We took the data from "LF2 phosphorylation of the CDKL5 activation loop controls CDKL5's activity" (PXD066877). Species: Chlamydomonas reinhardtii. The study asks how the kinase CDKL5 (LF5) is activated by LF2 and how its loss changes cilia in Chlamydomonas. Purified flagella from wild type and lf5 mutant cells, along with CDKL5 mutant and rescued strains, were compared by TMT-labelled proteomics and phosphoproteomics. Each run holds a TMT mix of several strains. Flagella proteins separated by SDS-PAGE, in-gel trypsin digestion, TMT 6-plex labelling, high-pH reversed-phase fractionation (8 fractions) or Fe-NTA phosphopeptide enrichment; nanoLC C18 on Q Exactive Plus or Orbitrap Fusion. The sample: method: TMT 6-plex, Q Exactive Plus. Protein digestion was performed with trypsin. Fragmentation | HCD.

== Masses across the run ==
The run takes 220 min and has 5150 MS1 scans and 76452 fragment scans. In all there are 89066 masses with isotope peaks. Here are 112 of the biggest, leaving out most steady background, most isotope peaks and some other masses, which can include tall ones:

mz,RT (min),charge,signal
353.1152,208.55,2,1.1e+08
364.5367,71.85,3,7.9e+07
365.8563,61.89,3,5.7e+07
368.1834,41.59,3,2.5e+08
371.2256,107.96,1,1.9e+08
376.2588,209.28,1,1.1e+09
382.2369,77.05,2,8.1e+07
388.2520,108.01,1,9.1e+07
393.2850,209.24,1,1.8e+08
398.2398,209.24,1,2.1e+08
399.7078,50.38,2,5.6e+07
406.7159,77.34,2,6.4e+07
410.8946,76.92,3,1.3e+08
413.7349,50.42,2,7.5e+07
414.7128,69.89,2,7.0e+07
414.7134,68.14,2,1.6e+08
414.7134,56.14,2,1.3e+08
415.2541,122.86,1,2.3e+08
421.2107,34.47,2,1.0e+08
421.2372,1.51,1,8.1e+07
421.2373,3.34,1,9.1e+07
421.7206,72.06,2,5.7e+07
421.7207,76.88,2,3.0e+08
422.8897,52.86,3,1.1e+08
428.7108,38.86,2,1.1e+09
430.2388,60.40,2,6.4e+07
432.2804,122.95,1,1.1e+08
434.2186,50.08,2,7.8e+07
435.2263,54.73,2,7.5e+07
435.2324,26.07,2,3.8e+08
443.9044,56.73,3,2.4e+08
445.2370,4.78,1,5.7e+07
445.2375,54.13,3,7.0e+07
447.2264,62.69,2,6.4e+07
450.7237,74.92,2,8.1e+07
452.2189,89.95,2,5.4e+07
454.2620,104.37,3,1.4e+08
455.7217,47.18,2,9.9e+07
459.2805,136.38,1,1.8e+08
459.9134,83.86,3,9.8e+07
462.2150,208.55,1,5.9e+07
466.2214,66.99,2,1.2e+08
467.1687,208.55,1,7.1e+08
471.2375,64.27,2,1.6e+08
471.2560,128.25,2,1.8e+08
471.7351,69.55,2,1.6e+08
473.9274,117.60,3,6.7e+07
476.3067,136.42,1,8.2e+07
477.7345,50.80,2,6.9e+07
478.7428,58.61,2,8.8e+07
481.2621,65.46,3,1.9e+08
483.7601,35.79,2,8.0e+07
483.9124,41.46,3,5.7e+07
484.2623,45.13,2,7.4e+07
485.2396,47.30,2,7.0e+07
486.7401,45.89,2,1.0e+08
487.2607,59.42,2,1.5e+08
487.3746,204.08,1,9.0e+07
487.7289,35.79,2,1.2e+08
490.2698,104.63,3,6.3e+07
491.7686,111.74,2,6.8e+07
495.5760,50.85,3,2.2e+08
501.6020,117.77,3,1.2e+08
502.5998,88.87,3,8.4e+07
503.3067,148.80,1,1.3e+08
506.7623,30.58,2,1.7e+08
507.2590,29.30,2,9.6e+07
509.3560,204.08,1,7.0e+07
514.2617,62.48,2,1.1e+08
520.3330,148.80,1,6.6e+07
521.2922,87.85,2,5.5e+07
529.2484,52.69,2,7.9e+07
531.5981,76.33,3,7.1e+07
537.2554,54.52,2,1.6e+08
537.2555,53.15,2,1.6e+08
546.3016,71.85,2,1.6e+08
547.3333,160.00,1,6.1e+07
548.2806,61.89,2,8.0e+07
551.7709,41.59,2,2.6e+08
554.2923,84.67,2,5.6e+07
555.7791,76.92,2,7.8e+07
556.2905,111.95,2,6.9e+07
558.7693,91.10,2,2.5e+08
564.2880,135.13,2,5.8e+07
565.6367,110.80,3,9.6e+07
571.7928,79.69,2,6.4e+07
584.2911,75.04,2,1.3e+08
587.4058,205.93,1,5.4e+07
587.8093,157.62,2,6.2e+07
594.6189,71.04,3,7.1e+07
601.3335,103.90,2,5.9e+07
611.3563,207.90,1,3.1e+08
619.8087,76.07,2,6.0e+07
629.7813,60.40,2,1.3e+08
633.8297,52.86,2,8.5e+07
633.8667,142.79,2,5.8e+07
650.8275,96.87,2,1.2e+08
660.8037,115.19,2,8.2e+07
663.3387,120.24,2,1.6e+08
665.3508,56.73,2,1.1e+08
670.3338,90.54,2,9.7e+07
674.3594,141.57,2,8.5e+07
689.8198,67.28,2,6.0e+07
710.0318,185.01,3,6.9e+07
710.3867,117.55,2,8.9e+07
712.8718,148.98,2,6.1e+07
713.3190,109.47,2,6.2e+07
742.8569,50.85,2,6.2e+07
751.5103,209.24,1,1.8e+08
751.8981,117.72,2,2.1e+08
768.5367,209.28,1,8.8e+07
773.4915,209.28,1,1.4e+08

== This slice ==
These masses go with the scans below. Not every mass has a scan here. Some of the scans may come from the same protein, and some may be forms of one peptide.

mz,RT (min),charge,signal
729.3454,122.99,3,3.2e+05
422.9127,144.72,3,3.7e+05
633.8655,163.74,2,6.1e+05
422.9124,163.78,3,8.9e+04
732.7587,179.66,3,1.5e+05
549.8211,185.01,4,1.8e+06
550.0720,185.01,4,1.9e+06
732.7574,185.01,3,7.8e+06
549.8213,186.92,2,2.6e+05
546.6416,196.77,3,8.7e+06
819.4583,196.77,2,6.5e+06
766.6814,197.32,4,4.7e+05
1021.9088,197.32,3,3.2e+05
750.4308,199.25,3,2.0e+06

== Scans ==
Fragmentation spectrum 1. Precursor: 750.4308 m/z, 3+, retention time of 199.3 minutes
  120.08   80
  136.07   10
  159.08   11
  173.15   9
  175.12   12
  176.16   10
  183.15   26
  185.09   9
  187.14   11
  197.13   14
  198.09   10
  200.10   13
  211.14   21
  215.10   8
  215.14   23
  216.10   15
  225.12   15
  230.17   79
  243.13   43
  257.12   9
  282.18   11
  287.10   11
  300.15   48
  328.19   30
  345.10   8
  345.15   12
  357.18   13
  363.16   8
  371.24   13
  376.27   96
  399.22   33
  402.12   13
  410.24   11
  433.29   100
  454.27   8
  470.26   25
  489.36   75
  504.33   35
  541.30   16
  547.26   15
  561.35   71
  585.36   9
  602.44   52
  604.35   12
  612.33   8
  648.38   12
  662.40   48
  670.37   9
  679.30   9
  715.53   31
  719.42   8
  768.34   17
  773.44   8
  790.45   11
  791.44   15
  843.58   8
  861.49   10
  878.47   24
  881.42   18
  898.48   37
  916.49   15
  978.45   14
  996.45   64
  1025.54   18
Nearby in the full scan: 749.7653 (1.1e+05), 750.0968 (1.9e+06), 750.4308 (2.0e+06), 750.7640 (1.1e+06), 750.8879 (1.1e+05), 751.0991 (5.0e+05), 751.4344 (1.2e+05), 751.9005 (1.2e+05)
Proposed peptide: [+229.1629]-TAGGT[+79.9663]ALDPLAQQLILK[+229.1629] picked at isotope +1
P(correct): 65%
Other candidates: [+229.1629]-T[+79.9663]AGGTALDPLAQQLILK[+229.1629] picked at isotope +1 30%
Source protein: Trichohyalin-plectin-homology domain-containing protein (CHLRE_02g073500v5, A0A2K3DZY8)
What each peak is for the leading candidate: 230.17 [tag ion]; 282.18 [int PLA]; 300.15 [int ALD]; 376.27 [y1+]; 410.24 [int PLAQ]; 489.36 [y2+]; 602.44 [y3+]; 670.37 [b6-H3PO4+]; 679.30 [b5-H2O+]; 715.53 [y4+]; 768.34 [b6+]; 843.58 [y5+]; 881.42 [b7+]; 898.48 [b8-H3PO4+]; 978.45 [b8-H2O+]; 996.45 [b8+]

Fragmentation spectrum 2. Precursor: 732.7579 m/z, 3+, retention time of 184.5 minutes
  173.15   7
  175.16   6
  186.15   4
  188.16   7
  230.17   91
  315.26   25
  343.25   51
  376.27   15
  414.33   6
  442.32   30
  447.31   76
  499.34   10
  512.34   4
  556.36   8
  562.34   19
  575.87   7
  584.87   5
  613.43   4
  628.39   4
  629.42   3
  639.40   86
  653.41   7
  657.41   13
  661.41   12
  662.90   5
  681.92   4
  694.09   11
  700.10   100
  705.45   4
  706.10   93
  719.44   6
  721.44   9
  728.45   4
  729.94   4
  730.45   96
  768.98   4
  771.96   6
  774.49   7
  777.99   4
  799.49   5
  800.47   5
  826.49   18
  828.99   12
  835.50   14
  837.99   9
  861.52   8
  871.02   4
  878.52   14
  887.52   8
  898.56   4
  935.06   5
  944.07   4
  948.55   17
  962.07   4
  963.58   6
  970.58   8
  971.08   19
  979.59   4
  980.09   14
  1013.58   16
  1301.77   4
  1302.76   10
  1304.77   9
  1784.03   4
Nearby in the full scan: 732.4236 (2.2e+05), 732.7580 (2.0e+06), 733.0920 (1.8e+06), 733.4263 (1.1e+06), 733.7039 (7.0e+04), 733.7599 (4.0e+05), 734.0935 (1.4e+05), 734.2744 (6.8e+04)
Proposed peptide: [+229.1629]-LVGGT[+79.9663]PGK[+229.1629]SSLVDAK[+229.1629]
P(correct): 99%
Source protein: Trichohyalin-plectin-homology domain-containing protein (CHLRE_02g073500v5, A0A2K3DZY8)
What each peak is: 230.17 [tag ion]; 315.26 [a1+]; 343.25 [b1+]; 376.27 [y1+]; 414.33 [a2+]; 442.32 [b2+]; 447.31 [y2+]; 499.34 [b3+]; 512.34 [int PGK[+229.1629]]; 556.36 [b4+]; 562.34 [y3+]; 575.87 [b8-H3PO4++]; 639.40 [b5-H3PO4+]; 653.41 [y8++]; 661.41 [y4+]; 662.90 [b10-H3PO4++]; 681.92 [y9++]; 700.10 [p-H3PO4+++]; 719.44 [b11-H3PO4++]; 721.44 [y10-H2O++]; 730.45 [y10++]; 768.98 [b12-H3PO4++]; 771.96 [y11-H3PO4++]; 774.49 [y5+]; 799.49 [int PGK[+229.1629]SSL]; 800.47 [y12-H3PO4++]; 826.49 [b13-H3PO4++]; 828.99 [y13-H3PO4++]; 861.52 [y6+]; 878.52 [y14-H3PO4++]; 948.55 [y7+]

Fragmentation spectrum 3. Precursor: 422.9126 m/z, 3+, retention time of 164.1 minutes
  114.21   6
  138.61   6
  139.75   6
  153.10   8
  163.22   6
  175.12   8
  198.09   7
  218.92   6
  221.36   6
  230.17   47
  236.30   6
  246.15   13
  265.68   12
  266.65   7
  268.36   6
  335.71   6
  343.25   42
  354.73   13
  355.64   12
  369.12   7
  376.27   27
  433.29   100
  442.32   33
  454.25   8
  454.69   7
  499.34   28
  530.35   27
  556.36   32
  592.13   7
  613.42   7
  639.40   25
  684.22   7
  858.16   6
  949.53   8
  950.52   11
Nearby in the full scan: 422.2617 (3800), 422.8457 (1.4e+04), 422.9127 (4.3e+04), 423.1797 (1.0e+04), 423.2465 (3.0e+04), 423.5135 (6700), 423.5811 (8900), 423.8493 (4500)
Relative to scan 2, the neutral mass is about 929.54 Da lighter. The peaks in common include scan 2's b1+, b2+, b3+, b4+ and y1+. Shifted by that mass, divided by the ion's charge: scan 2's y10++ to 265.68 (y3++ here).
Proposed peptide: [+229.1629]-LVGGT[+79.9663]PGK[+229.1629]
P(correct): 99%
Source protein: Trichohyalin-plectin-homology domain-containing protein (CHLRE_02g073500v5, A0A2K3DZY8)
What each peak is: 230.17 [tag ion]; 265.68 [y3++]; 335.71 [y5-H3PO4++]; 343.25 [b1+]; 376.27 [y1+]; 433.29 [y2+]; 442.32 [b2+]; 499.34 [b3+]; 530.35 [y3+]; 556.36 [b4+]; 639.40 [b5-H3PO4+]

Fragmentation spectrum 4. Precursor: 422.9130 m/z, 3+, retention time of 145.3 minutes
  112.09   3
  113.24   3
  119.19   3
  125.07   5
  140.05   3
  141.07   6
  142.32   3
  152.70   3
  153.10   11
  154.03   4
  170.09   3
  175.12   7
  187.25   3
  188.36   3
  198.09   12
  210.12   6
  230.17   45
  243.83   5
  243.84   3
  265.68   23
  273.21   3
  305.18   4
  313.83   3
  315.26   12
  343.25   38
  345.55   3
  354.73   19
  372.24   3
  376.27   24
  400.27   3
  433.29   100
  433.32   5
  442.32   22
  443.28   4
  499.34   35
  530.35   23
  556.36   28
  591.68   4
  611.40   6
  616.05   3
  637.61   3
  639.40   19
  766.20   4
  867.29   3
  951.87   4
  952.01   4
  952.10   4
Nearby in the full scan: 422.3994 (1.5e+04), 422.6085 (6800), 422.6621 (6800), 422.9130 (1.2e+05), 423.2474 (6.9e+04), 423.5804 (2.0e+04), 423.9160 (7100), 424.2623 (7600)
Same precursor as scan 3, but 19 min earlier. Shared peaks include scan 3's b1+, b2+, b3+, b4+, y1+, y2+, y3+ and y3++.
Proposed peptide: [+229.1629]-LVGGT[+79.9663]PGK[+229.1629]
P(correct): 99%
Source protein: Trichohyalin-plectin-homology domain-containing protein (CHLRE_02g073500v5, A0A2K3DZY8)
What each peak is: 230.17 [tag ion]; 265.68 [y3++]; 315.26 [a1+]; 343.25 [b1+]; 376.27 [y1+]; 433.29 [y2+]; 442.32 [b2+]; 499.34 [b3+]; 530.35 [y3+]; 556.36 [b4+]; 639.40 [b5-H3PO4+]

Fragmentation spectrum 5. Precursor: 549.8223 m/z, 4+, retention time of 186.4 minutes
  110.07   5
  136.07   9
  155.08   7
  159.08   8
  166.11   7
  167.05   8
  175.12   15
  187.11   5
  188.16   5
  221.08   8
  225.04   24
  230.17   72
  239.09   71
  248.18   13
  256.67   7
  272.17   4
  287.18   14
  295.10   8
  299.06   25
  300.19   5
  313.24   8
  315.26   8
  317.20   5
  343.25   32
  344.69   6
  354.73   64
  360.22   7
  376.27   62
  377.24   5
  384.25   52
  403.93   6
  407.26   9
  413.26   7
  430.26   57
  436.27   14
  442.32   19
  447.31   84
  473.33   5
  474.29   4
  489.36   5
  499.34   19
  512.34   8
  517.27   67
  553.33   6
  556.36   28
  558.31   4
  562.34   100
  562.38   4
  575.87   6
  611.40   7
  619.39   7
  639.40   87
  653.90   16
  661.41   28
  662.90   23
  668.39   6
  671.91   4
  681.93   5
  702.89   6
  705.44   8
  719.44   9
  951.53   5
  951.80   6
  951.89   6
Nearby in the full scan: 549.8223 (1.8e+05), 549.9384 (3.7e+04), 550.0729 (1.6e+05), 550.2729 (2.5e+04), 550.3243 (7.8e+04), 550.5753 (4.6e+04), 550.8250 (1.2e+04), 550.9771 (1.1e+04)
The same neutral mass as scan 2, at another charge, but 2 min later. Shared peaks include that scan's b1+, b2+, b3+, b4+, y1+, y2+, y3+ and y4+.
Proposed peptide: [+229.1629]-LVGGT[+79.9663]PGK[+229.1629]SSLVDAK[+229.1629]
P(correct): 98%
Source protein: Trichohyalin-plectin-homology domain-containing protein (CHLRE_02g073500v5, A0A2K3DZY8)
What each peak is: 155.08 [int PG]; 230.17 [tag ion]; 315.26 [a1+]; 343.25 [b1+]; 376.27 [y1+]; 442.32 [b2+]; 447.31 [y2+]; 499.34 [b3+]; 512.34 [int PGK[+229.1629]]; 556.36 [b4+]; 562.34 [y3+]; 575.87 [b8-H3PO4++]; 619.39 [b9-H3PO4++]; 639.40 [b5-H3PO4+]; 661.41 [y4+]; 662.90 [b10-H3PO4++]; 702.89 [b10-H2O++]; 719.44 [b11-H3PO4++]

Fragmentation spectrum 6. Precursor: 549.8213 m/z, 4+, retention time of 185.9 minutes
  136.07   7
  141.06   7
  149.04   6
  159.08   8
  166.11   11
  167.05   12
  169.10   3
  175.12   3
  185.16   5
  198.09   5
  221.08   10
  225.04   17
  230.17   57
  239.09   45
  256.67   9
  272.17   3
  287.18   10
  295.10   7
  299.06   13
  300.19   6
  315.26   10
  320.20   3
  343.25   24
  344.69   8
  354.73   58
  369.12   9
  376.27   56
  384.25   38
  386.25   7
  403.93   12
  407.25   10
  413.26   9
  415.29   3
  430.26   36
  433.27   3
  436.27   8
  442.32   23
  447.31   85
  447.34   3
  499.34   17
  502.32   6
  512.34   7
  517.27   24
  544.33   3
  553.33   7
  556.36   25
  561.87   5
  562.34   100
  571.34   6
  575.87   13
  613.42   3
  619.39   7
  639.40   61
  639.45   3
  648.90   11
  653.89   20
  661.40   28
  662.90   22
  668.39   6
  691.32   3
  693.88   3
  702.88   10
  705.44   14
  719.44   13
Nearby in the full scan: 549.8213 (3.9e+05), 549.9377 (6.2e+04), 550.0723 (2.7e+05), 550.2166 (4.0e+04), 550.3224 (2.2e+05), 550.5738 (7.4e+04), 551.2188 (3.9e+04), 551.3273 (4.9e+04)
Same precursor as scan 5. Shared peaks include that scan's b1+, b2+, b3+, b4+, y1+, y2+, y3+ and y4+.
Proposed peptide: [+229.1629]-LVGGT[+79.9663]PGK[+229.1629]SSLVDAK[+229.1629]
P(correct): 98%
Source protein: Trichohyalin-plectin-homology domain-containing protein (CHLRE_02g073500v5, A0A2K3DZY8)
What each peak is: 230.17 [tag ion]; 300.19 [int SLV]; 315.26 [a1+]; 343.25 [b1+]; 376.27 [y1+]; 415.29 [int GK[+229.1629]]; 442.32 [b2+]; 447.31 [y2+]; 499.34 [b3+]; 502.32 [int GK[+229.1629]S]; 512.34 [int PGK[+229.1629]]; 544.33 [y3-H2O+]; 556.36 [b4+]; 562.34 [y3+]; 575.87 [b8-H3PO4++]; 619.39 [b9-H3PO4++]; 639.40 [b5-H3PO4+]; 661.40 [y4+]; 662.90 [b10-H3PO4++]; 702.88 [b10-H2O++]; 719.44 [b11-H3PO4++]

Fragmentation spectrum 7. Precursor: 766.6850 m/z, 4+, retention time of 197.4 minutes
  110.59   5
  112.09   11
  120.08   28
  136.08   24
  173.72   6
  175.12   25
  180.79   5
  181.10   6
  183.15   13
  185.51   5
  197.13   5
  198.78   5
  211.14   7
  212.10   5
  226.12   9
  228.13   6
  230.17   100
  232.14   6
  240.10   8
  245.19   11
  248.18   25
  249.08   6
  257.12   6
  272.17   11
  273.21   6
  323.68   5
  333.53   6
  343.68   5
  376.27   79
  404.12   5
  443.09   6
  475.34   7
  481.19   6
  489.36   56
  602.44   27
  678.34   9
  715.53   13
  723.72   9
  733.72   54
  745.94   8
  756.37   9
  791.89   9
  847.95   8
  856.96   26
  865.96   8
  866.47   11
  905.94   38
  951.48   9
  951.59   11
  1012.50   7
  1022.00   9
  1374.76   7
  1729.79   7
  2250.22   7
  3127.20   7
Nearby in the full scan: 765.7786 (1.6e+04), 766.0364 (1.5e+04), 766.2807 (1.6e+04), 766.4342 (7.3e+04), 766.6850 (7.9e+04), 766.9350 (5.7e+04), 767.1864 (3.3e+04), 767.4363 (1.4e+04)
Proposed peptide: [+229.1629]-AQTS[+79.9663]GTLRTAGGTALDPLAQQLILK[+229.1629] picked at isotope +1
P(correct): 35%
Other candidates: [+229.1629]-AQT[+79.9663]SGTLRTAGGTALDPLAQQLILK[+229.1629] picked at isotope +1 35%; [+229.1629]-AQTSGT[+79.9663]LRTAGGTALDPLAQQLILK[+229.1629] picked at isotope +1 10%; [+229.1629]-AQTSGTLRT[+79.9663]AGGTALDPLAQQLILK[+229.1629] picked at isotope +1 5%
Source protein: Trichohyalin-plectin-homology domain-containing protein (CHLRE_02g073500v5, A0A2K3DZY8)
What each peak is for the leading candidate: 112.09 [immonium R-NH3]; 230.17 [tag ion]; 273.21 [a1+]; 376.27 [y1+]; 489.36 [y2+]; 602.44 [y3+]; 715.53 [y4+]; 756.37 [b13++]; 791.89 [b14++]; 856.96 [b16-H3PO4++]; 905.94 [b16++]; 2250.22 [b21-H3PO4+]

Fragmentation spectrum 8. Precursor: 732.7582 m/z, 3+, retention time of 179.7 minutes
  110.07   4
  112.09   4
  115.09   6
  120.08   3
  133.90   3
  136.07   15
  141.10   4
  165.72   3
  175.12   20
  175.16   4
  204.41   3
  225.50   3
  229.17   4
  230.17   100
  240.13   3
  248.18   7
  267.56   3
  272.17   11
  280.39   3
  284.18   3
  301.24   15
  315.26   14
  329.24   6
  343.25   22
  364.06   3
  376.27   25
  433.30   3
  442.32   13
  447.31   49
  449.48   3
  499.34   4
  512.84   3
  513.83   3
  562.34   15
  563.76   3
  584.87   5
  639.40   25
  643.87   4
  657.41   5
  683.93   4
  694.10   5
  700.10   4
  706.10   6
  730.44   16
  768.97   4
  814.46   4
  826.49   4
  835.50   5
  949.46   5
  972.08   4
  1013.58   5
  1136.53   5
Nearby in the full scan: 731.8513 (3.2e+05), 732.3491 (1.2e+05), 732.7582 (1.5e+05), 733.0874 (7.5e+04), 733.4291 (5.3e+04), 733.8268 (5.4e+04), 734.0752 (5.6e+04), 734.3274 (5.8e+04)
The same precursor as scan 2, but 5 min earlier. A modification may sit on another residue here, which would move the fragments between the two sites. Shared peaks include that scan's b1+, b2+, b3+, y1+, y2+ and y3+.
Proposed peptide: [+229.1629]-LVGGTPGK[+229.1629]SS[+79.9663]LVDAK[+229.1629]
P(correct): 50%
Other candidates: [+229.1629]-LVGGTPGK[+229.1629]S[+79.9663]SLVDAK[+229.1629] 30%; [+229.1629]-LVGGT[+79.9663]PGK[+229.1629]SSLVDAK[+229.1629] 15%
Source protein: Trichohyalin-plectin-homology domain-containing protein (CHLRE_02g073500v5, A0A2K3DZY8)
What each peak is for the leading candidate: 230.17 [tag ion]; 315.26 [a1+]; 343.25 [b1+]; 376.27 [y1+]; 442.32 [b2+]; 447.31 [y2+]; 499.34 [b3+]; 562.34 [y3+]; 584.87 [b8++]; 639.40 [b5-H2O+]; 657.41 [b5+]; 700.10 [p-H3PO4+++]; 768.97 [b12-H3PO4++]; 826.49 [b13-H3PO4++]

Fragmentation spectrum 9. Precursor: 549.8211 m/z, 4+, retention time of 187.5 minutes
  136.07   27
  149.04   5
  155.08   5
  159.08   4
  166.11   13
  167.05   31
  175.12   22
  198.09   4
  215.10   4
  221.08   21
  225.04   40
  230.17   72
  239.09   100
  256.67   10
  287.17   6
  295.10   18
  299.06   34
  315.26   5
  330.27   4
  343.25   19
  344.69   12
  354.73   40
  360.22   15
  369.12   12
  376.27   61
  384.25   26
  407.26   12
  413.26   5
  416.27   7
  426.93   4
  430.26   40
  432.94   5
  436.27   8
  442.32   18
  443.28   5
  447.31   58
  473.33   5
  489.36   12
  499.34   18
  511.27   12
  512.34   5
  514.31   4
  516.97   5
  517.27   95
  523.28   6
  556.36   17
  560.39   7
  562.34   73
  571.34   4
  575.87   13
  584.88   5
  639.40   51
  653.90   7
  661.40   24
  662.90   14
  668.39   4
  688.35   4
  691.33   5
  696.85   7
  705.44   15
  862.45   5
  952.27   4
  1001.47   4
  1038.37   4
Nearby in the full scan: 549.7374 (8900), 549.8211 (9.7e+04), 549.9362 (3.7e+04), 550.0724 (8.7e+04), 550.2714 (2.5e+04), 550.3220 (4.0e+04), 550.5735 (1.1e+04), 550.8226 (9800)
The same precursor as scan 6, but 2 min later. The peaks in common include scan 6's b1+, b2+, b3+, b4+, y1+, y2+, y3+ and y4+.
Proposed peptide: [+229.1629]-LVGGT[+79.9663]PGK[+229.1629]SSLVDAK[+229.1629]
P(correct): 80%
Other candidates: [+229.1629]-LVGGTPGK[+229.1629]SS[+79.9663]LVDAK[+229.1629] 10%; [+229.1629]-LVGGTPGK[+229.1629]S[+79.9663]SLVDAK[+229.1629] 10%
Source protein: Trichohyalin-plectin-homology domain-containing protein (CHLRE_02g073500v5, A0A2K3DZY8)
What each peak is for the leading candidate: 230.17 [tag ion]; 315.26 [a1+]; 343.25 [b1+]; 376.27 [y1+]; 442.32 [b2+]; 447.31 [y2+]; 499.34 [b3+]; 512.34 [int PGK[+229.1629]]; 556.36 [b4+]; 562.34 [y3+]; 575.87 [b8-H3PO4++]; 639.40 [b5-H3PO4+]; 661.40 [y4+]; 662.90 [b10-H3PO4++]

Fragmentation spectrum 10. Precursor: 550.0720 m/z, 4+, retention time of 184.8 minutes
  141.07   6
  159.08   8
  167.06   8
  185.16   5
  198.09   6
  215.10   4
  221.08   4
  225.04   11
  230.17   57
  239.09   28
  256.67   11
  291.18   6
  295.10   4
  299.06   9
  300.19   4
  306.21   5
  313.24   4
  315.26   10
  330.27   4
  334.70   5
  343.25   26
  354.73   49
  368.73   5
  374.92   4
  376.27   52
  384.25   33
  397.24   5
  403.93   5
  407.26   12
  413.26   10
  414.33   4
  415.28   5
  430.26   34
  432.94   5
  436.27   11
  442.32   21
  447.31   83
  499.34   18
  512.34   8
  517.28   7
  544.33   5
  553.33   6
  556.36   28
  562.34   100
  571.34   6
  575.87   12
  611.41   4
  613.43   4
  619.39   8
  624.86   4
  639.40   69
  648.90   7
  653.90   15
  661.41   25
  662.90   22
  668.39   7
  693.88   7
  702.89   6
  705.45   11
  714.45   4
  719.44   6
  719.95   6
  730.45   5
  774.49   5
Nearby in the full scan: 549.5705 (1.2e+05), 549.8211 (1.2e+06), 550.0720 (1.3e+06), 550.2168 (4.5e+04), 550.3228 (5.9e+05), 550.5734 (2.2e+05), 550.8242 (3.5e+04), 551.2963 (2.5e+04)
Proposed peptide: [+229.1629]-LVGGT[+79.9663]PGK[+229.1629]SSLVDAK[+229.1629] picked at isotope +1
P(correct): 99%
Source protein: Trichohyalin-plectin-homology domain-containing protein (CHLRE_02g073500v5, A0A2K3DZY8)
What each peak is: 215.10 [int VD]; 230.17 [tag ion]; 300.19 [int SLV]; 315.26 [a1+]; 343.25 [b1+]; 376.27 [y1+]; 414.33 [a2+]; 415.28 [int GK[+229.1629]]; 442.32 [b2+]; 447.31 [y2+]; 499.34 [b3+]; 512.34 [int PGK[+229.1629]]; 544.33 [y3-H2O+]; 556.36 [b4+]; 562.34 [y3+]; 575.87 [b8-H3PO4++]; 619.39 [b9-H3PO4++]; 624.86 [b8++]; 639.40 [b5-H3PO4+]; 661.41 [y4+]; 662.90 [b10-H3PO4++]; 702.89 [b10-H2O++]; 719.44 [b11-H3PO4++]; 719.95 [b11-H3PO4++ isotope]; 730.45 [y10++]; 774.49 [y5+]

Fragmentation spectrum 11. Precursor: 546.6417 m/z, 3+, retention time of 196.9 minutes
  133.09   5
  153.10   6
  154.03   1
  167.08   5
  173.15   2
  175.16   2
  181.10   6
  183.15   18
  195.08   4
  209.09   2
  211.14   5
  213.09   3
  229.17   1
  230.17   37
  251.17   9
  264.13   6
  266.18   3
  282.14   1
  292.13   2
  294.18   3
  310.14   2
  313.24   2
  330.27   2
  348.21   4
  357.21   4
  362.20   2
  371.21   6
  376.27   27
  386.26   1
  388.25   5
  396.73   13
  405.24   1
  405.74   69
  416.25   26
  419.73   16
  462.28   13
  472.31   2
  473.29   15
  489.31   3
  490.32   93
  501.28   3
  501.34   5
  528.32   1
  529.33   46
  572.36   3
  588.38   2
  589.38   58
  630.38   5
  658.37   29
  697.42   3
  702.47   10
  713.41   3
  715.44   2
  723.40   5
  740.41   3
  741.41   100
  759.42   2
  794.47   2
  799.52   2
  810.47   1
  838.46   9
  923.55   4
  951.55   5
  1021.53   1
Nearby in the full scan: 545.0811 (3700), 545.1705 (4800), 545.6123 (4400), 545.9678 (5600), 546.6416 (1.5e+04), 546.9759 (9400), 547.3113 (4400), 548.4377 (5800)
Proposed peptide: [+229.1629]-WLET[+79.9663]PLVNK[+229.1629]
P(correct): 99%
Source protein: Trichohyalin-plectin-homology domain-containing protein (CHLRE_02g073500v5, A0A2K3DZY8)
What each peak is: 183.15 [int PL-CO]; 211.14 [int PL]; 230.17 [tag ion]; 376.27 [y1+]; 388.25 [a1+]; 416.25 [b1+]; 472.31 [y2-H2O+]; 473.29 [y2-NH3+]; 490.32 [y2+]; 501.34 [a2+]; 529.33 [b2+]; 572.36 [y3-NH3+]; 589.38 [y3+]; 630.38 [a3+]; 658.37 [b3+]; 702.47 [y4+]; 741.41 [b4-H3PO4+]; 799.52 [y5+]; 838.46 [b5-H3PO4+]; 951.55 [b6-H3PO4+]

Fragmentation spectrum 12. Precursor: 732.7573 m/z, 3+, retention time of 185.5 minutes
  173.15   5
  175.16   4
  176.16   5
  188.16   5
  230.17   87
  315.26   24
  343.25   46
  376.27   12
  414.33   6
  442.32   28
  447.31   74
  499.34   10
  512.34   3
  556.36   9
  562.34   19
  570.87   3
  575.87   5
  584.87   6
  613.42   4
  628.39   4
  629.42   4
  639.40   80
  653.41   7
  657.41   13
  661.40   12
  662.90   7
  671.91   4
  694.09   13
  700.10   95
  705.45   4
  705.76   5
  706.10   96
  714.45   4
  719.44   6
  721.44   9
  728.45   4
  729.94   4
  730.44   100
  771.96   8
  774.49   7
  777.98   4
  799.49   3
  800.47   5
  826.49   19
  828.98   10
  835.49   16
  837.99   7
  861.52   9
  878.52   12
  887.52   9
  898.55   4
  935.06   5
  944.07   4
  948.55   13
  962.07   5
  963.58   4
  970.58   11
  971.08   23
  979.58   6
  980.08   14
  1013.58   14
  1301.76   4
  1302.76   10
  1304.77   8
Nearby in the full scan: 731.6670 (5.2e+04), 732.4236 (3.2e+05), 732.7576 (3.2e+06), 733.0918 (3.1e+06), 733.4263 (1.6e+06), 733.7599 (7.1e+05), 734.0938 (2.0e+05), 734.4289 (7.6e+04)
Same precursor as scan 2. Recurring here: scan 2's y2+, y3+, y4+, y5+, y6+, y7+, y8++ and y10++.
Proposed peptide: [+229.1629]-LVGGT[+79.9663]PGK[+229.1629]SSLVDAK[+229.1629]
P(correct): 98%
Source protein: Trichohyalin-plectin-homology domain-containing protein (CHLRE_02g073500v5, A0A2K3DZY8)
What each peak is: 230.17 [tag ion]; 315.26 [a1+]; 343.25 [b1+]; 376.27 [y1+]; 414.33 [a2+]; 442.32 [b2+]; 447.31 [y2+]; 499.34 [b3+]; 512.34 [int PGK[+229.1629]]; 556.36 [b4+]; 562.34 [y3+]; 575.87 [b8-H3PO4++]; 639.40 [b5-H3PO4+]; 653.41 [y8++]; 661.40 [y4+]; 662.90 [b10-H3PO4++]; 700.10 [p-H3PO4+++]; 719.44 [b11-H3PO4++]; 721.44 [y10-H2O++]; 730.44 [y10++]; 771.96 [y11-H3PO4++]; 774.49 [y5+]; 799.49 [int PGK[+229.1629]SSL]; 800.47 [y12-H3PO4++]; 826.49 [b13-H3PO4++]; 828.98 [y13-H3PO4++]; 861.52 [y6+]; 878.52 [y14-H3PO4++]; 948.55 [y7+]

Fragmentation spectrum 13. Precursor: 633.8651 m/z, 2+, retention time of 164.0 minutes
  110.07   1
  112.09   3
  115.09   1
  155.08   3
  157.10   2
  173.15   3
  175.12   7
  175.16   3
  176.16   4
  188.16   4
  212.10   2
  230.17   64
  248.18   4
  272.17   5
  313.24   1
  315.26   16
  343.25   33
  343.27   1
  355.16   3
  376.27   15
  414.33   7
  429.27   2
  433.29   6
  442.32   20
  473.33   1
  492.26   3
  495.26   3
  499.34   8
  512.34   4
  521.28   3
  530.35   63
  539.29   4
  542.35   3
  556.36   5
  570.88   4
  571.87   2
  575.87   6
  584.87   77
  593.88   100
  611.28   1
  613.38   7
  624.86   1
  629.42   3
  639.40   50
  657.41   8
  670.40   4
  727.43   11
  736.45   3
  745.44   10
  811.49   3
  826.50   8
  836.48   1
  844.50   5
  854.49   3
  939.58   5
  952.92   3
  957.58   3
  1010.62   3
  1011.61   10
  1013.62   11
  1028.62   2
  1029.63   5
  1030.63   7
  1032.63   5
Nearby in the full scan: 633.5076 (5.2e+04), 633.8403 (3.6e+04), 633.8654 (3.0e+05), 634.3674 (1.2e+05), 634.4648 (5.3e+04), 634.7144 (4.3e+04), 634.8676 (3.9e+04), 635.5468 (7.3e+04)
The same neutral mass as scan 3, at another charge and at about the same time. The peaks in common include that scan's b1+, b2+, b3+, b4+, y1+, y2+ and y3+.
Proposed peptide: [+229.1629]-LVGGT[+79.9663]PGK[+229.1629]
P(correct): 99%
Source protein: Trichohyalin-plectin-homology domain-containing protein (CHLRE_02g073500v5, A0A2K3DZY8)
What each peak is: 155.08 [int PG]; 157.10 [int VG]; 230.17 [tag ion]; 315.26 [a1+]; 343.25 [b1+]; 376.27 [y1+]; 414.33 [a2+]; 433.29 [y2+]; 442.32 [b2+]; 499.34 [b3+]; 512.34 [y3-H2O+]; 530.35 [y3+]; 556.36 [b4+]; 584.87 [p-H3PO4++]; 613.38 [y4-H3PO4+]; 624.86 [p-H2O++]; 639.40 [b5-H3PO4+]; 670.40 [y5-H3PO4+]; 727.43 [y6-H3PO4+]; 736.45 [b6-H3PO4+]; 826.50 [y7-H3PO4+]

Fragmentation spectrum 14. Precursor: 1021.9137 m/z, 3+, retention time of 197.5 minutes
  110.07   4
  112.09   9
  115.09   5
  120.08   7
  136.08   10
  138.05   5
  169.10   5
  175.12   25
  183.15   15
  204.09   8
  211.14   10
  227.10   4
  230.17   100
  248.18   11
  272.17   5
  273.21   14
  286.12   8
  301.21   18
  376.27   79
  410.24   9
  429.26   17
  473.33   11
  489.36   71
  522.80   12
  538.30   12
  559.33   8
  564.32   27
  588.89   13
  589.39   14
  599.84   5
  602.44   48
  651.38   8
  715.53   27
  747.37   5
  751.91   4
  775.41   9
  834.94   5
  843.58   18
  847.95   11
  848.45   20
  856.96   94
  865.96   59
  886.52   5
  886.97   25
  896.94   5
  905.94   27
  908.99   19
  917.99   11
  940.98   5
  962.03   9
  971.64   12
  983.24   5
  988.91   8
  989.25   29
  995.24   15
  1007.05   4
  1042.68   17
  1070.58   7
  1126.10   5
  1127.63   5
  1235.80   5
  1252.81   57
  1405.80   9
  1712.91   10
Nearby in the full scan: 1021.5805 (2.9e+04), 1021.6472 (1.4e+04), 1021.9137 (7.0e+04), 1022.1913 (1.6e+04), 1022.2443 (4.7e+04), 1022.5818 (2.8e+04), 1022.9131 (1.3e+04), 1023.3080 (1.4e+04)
Proposed peptide: [+229.1629]-AQTSGTLRT[+79.9663]AGGTALDPLAQQLILK[+229.1629] picked at isotope +1
P(correct): 80%
Source protein: Trichohyalin-plectin-homology domain-containing protein (CHLRE_02g073500v5, A0A2K3DZY8), if the peptide is right
What each peak is: 112.09 [immonium R-NH3]; 183.15 [int PL-CO]; 211.14 [int PL]; 230.17 [tag ion]; 273.21 [a1+]; 301.21 [b1+]; 376.27 [y1+]; 410.24 [int PLAQ]; 429.26 [b2+]; 489.36 [y2+]; 522.80 [b8++]; 538.30 [int PLAQQ]; 564.32 [b9-H3PO4++]; 599.84 [b10-H3PO4++]; 602.44 [y3+]; 651.38 [int PLAQQL]; 715.53 [y4+]; 747.37 [b13-H2O++]; 775.41 [b6+]; 843.58 [y5+]; 856.96 [b16-H3PO4++]; 896.94 [b16-H2O++]; 905.94 [b16++]; 962.03 [b18-H3PO4++]; 971.64 [y6+]; 988.91 [p-H3PO4+++]; 989.25 [p-H3PO4+++ isotope]; 1042.68 [y7+]; 1127.63 [b9-H3PO4+]; 1235.80 [y9-NH3+]; 1252.81 [y9+]; 1712.91 [b16-H3PO4+]

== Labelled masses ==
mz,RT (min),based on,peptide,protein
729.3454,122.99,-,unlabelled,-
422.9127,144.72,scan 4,[+229.1629]-LVGGT[+79.9663]PGK[+229.1629],Trichohyalin-plectin-homology domain-containing protein (A0A2K3DZY8)
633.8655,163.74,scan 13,[+229.1629]-LVGGT[+79.9663]PGK[+229.1629],Trichohyalin-plectin-homology domain-containing protein (A0A2K3DZY8)
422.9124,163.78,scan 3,[+229.1629]-LVGGT[+79.9663]PGK[+229.1629],Trichohyalin-plectin-homology domain-containing protein (A0A2K3DZY8)
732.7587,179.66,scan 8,[+229.1629]-LVGGTPGK[+229.1629]SS[+79.9663]LVDAK[+229.1629] (site uncertain),Trichohyalin-plectin-homology domain-containing protein (A0A2K3DZY8)
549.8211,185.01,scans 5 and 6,[+229.1629]-LVGGT[+79.9663]PGK[+229.1629]SSLVDAK[+229.1629],Trichohyalin-plectin-homology domain-containing protein (A0A2K3DZY8)
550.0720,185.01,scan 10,[+229.1629]-LVGGT[+79.9663]PGK[+229.1629]SSLVDAK[+229.1629] picked at isotope +1,Trichohyalin-plectin-homology domain-containing protein (A0A2K3DZY8)
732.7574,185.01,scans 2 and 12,[+229.1629]-LVGGT[+79.9663]PGK[+229.1629]SSLVDAK[+229.1629],Trichohyalin-plectin-homology domain-containing protein (A0A2K3DZY8)
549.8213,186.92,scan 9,[+229.1629]-LVGGT[+79.9663]PGK[+229.1629]SSLVDAK[+229.1629] (site uncertain),Trichohyalin-plectin-homology domain-containing protein (A0A2K3DZY8)
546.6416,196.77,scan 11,[+229.1629]-WLET[+79.9663]PLVNK[+229.1629],Trichohyalin-plectin-homology domain-containing protein (A0A2K3DZY8)
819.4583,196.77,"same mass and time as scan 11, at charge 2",[+229.1629]-WLET[+79.9663]PLVNK[+229.1629],Trichohyalin-plectin-homology domain-containing protein (A0A2K3DZY8)
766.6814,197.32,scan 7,[+229.1629]-AQTS[+79.9663]GTLRTAGGTALDPLAQQLILK[+229.1629] picked at isotope +1 (site uncertain),Trichohyalin-plectin-homology domain-containing protein (A0A2K3DZY8)
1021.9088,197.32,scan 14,[+229.1629]-AQTSGTLRT[+79.9663]AGGTALDPLAQQLILK[+229.1629] picked at isotope +1 (uncertain),"Trichohyalin-plectin-homology domain-containing protein (A0A2K3DZY8), if the peptide is right"
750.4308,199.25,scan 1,[+229.1629]-TAGGT[+79.9663]ALDPLAQQLILK[+229.1629] picked at isotope +1 (site uncertain),Trichohyalin-plectin-homology domain-containing protein (A0A2K3DZY8)

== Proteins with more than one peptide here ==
- Scans 1, 2, 3, 4, 5, 6, 7, 8, 9, 10, 11, 12 and 13: 5 peptides of Trichohyalin-plectin-homology domain-containing protein (CHLRE_02g073500v5, A0A2K3DZY8). These scans cover residues 44-68, 120-134 and 351-359 of its 502 residues. Scan 14 may belong here too.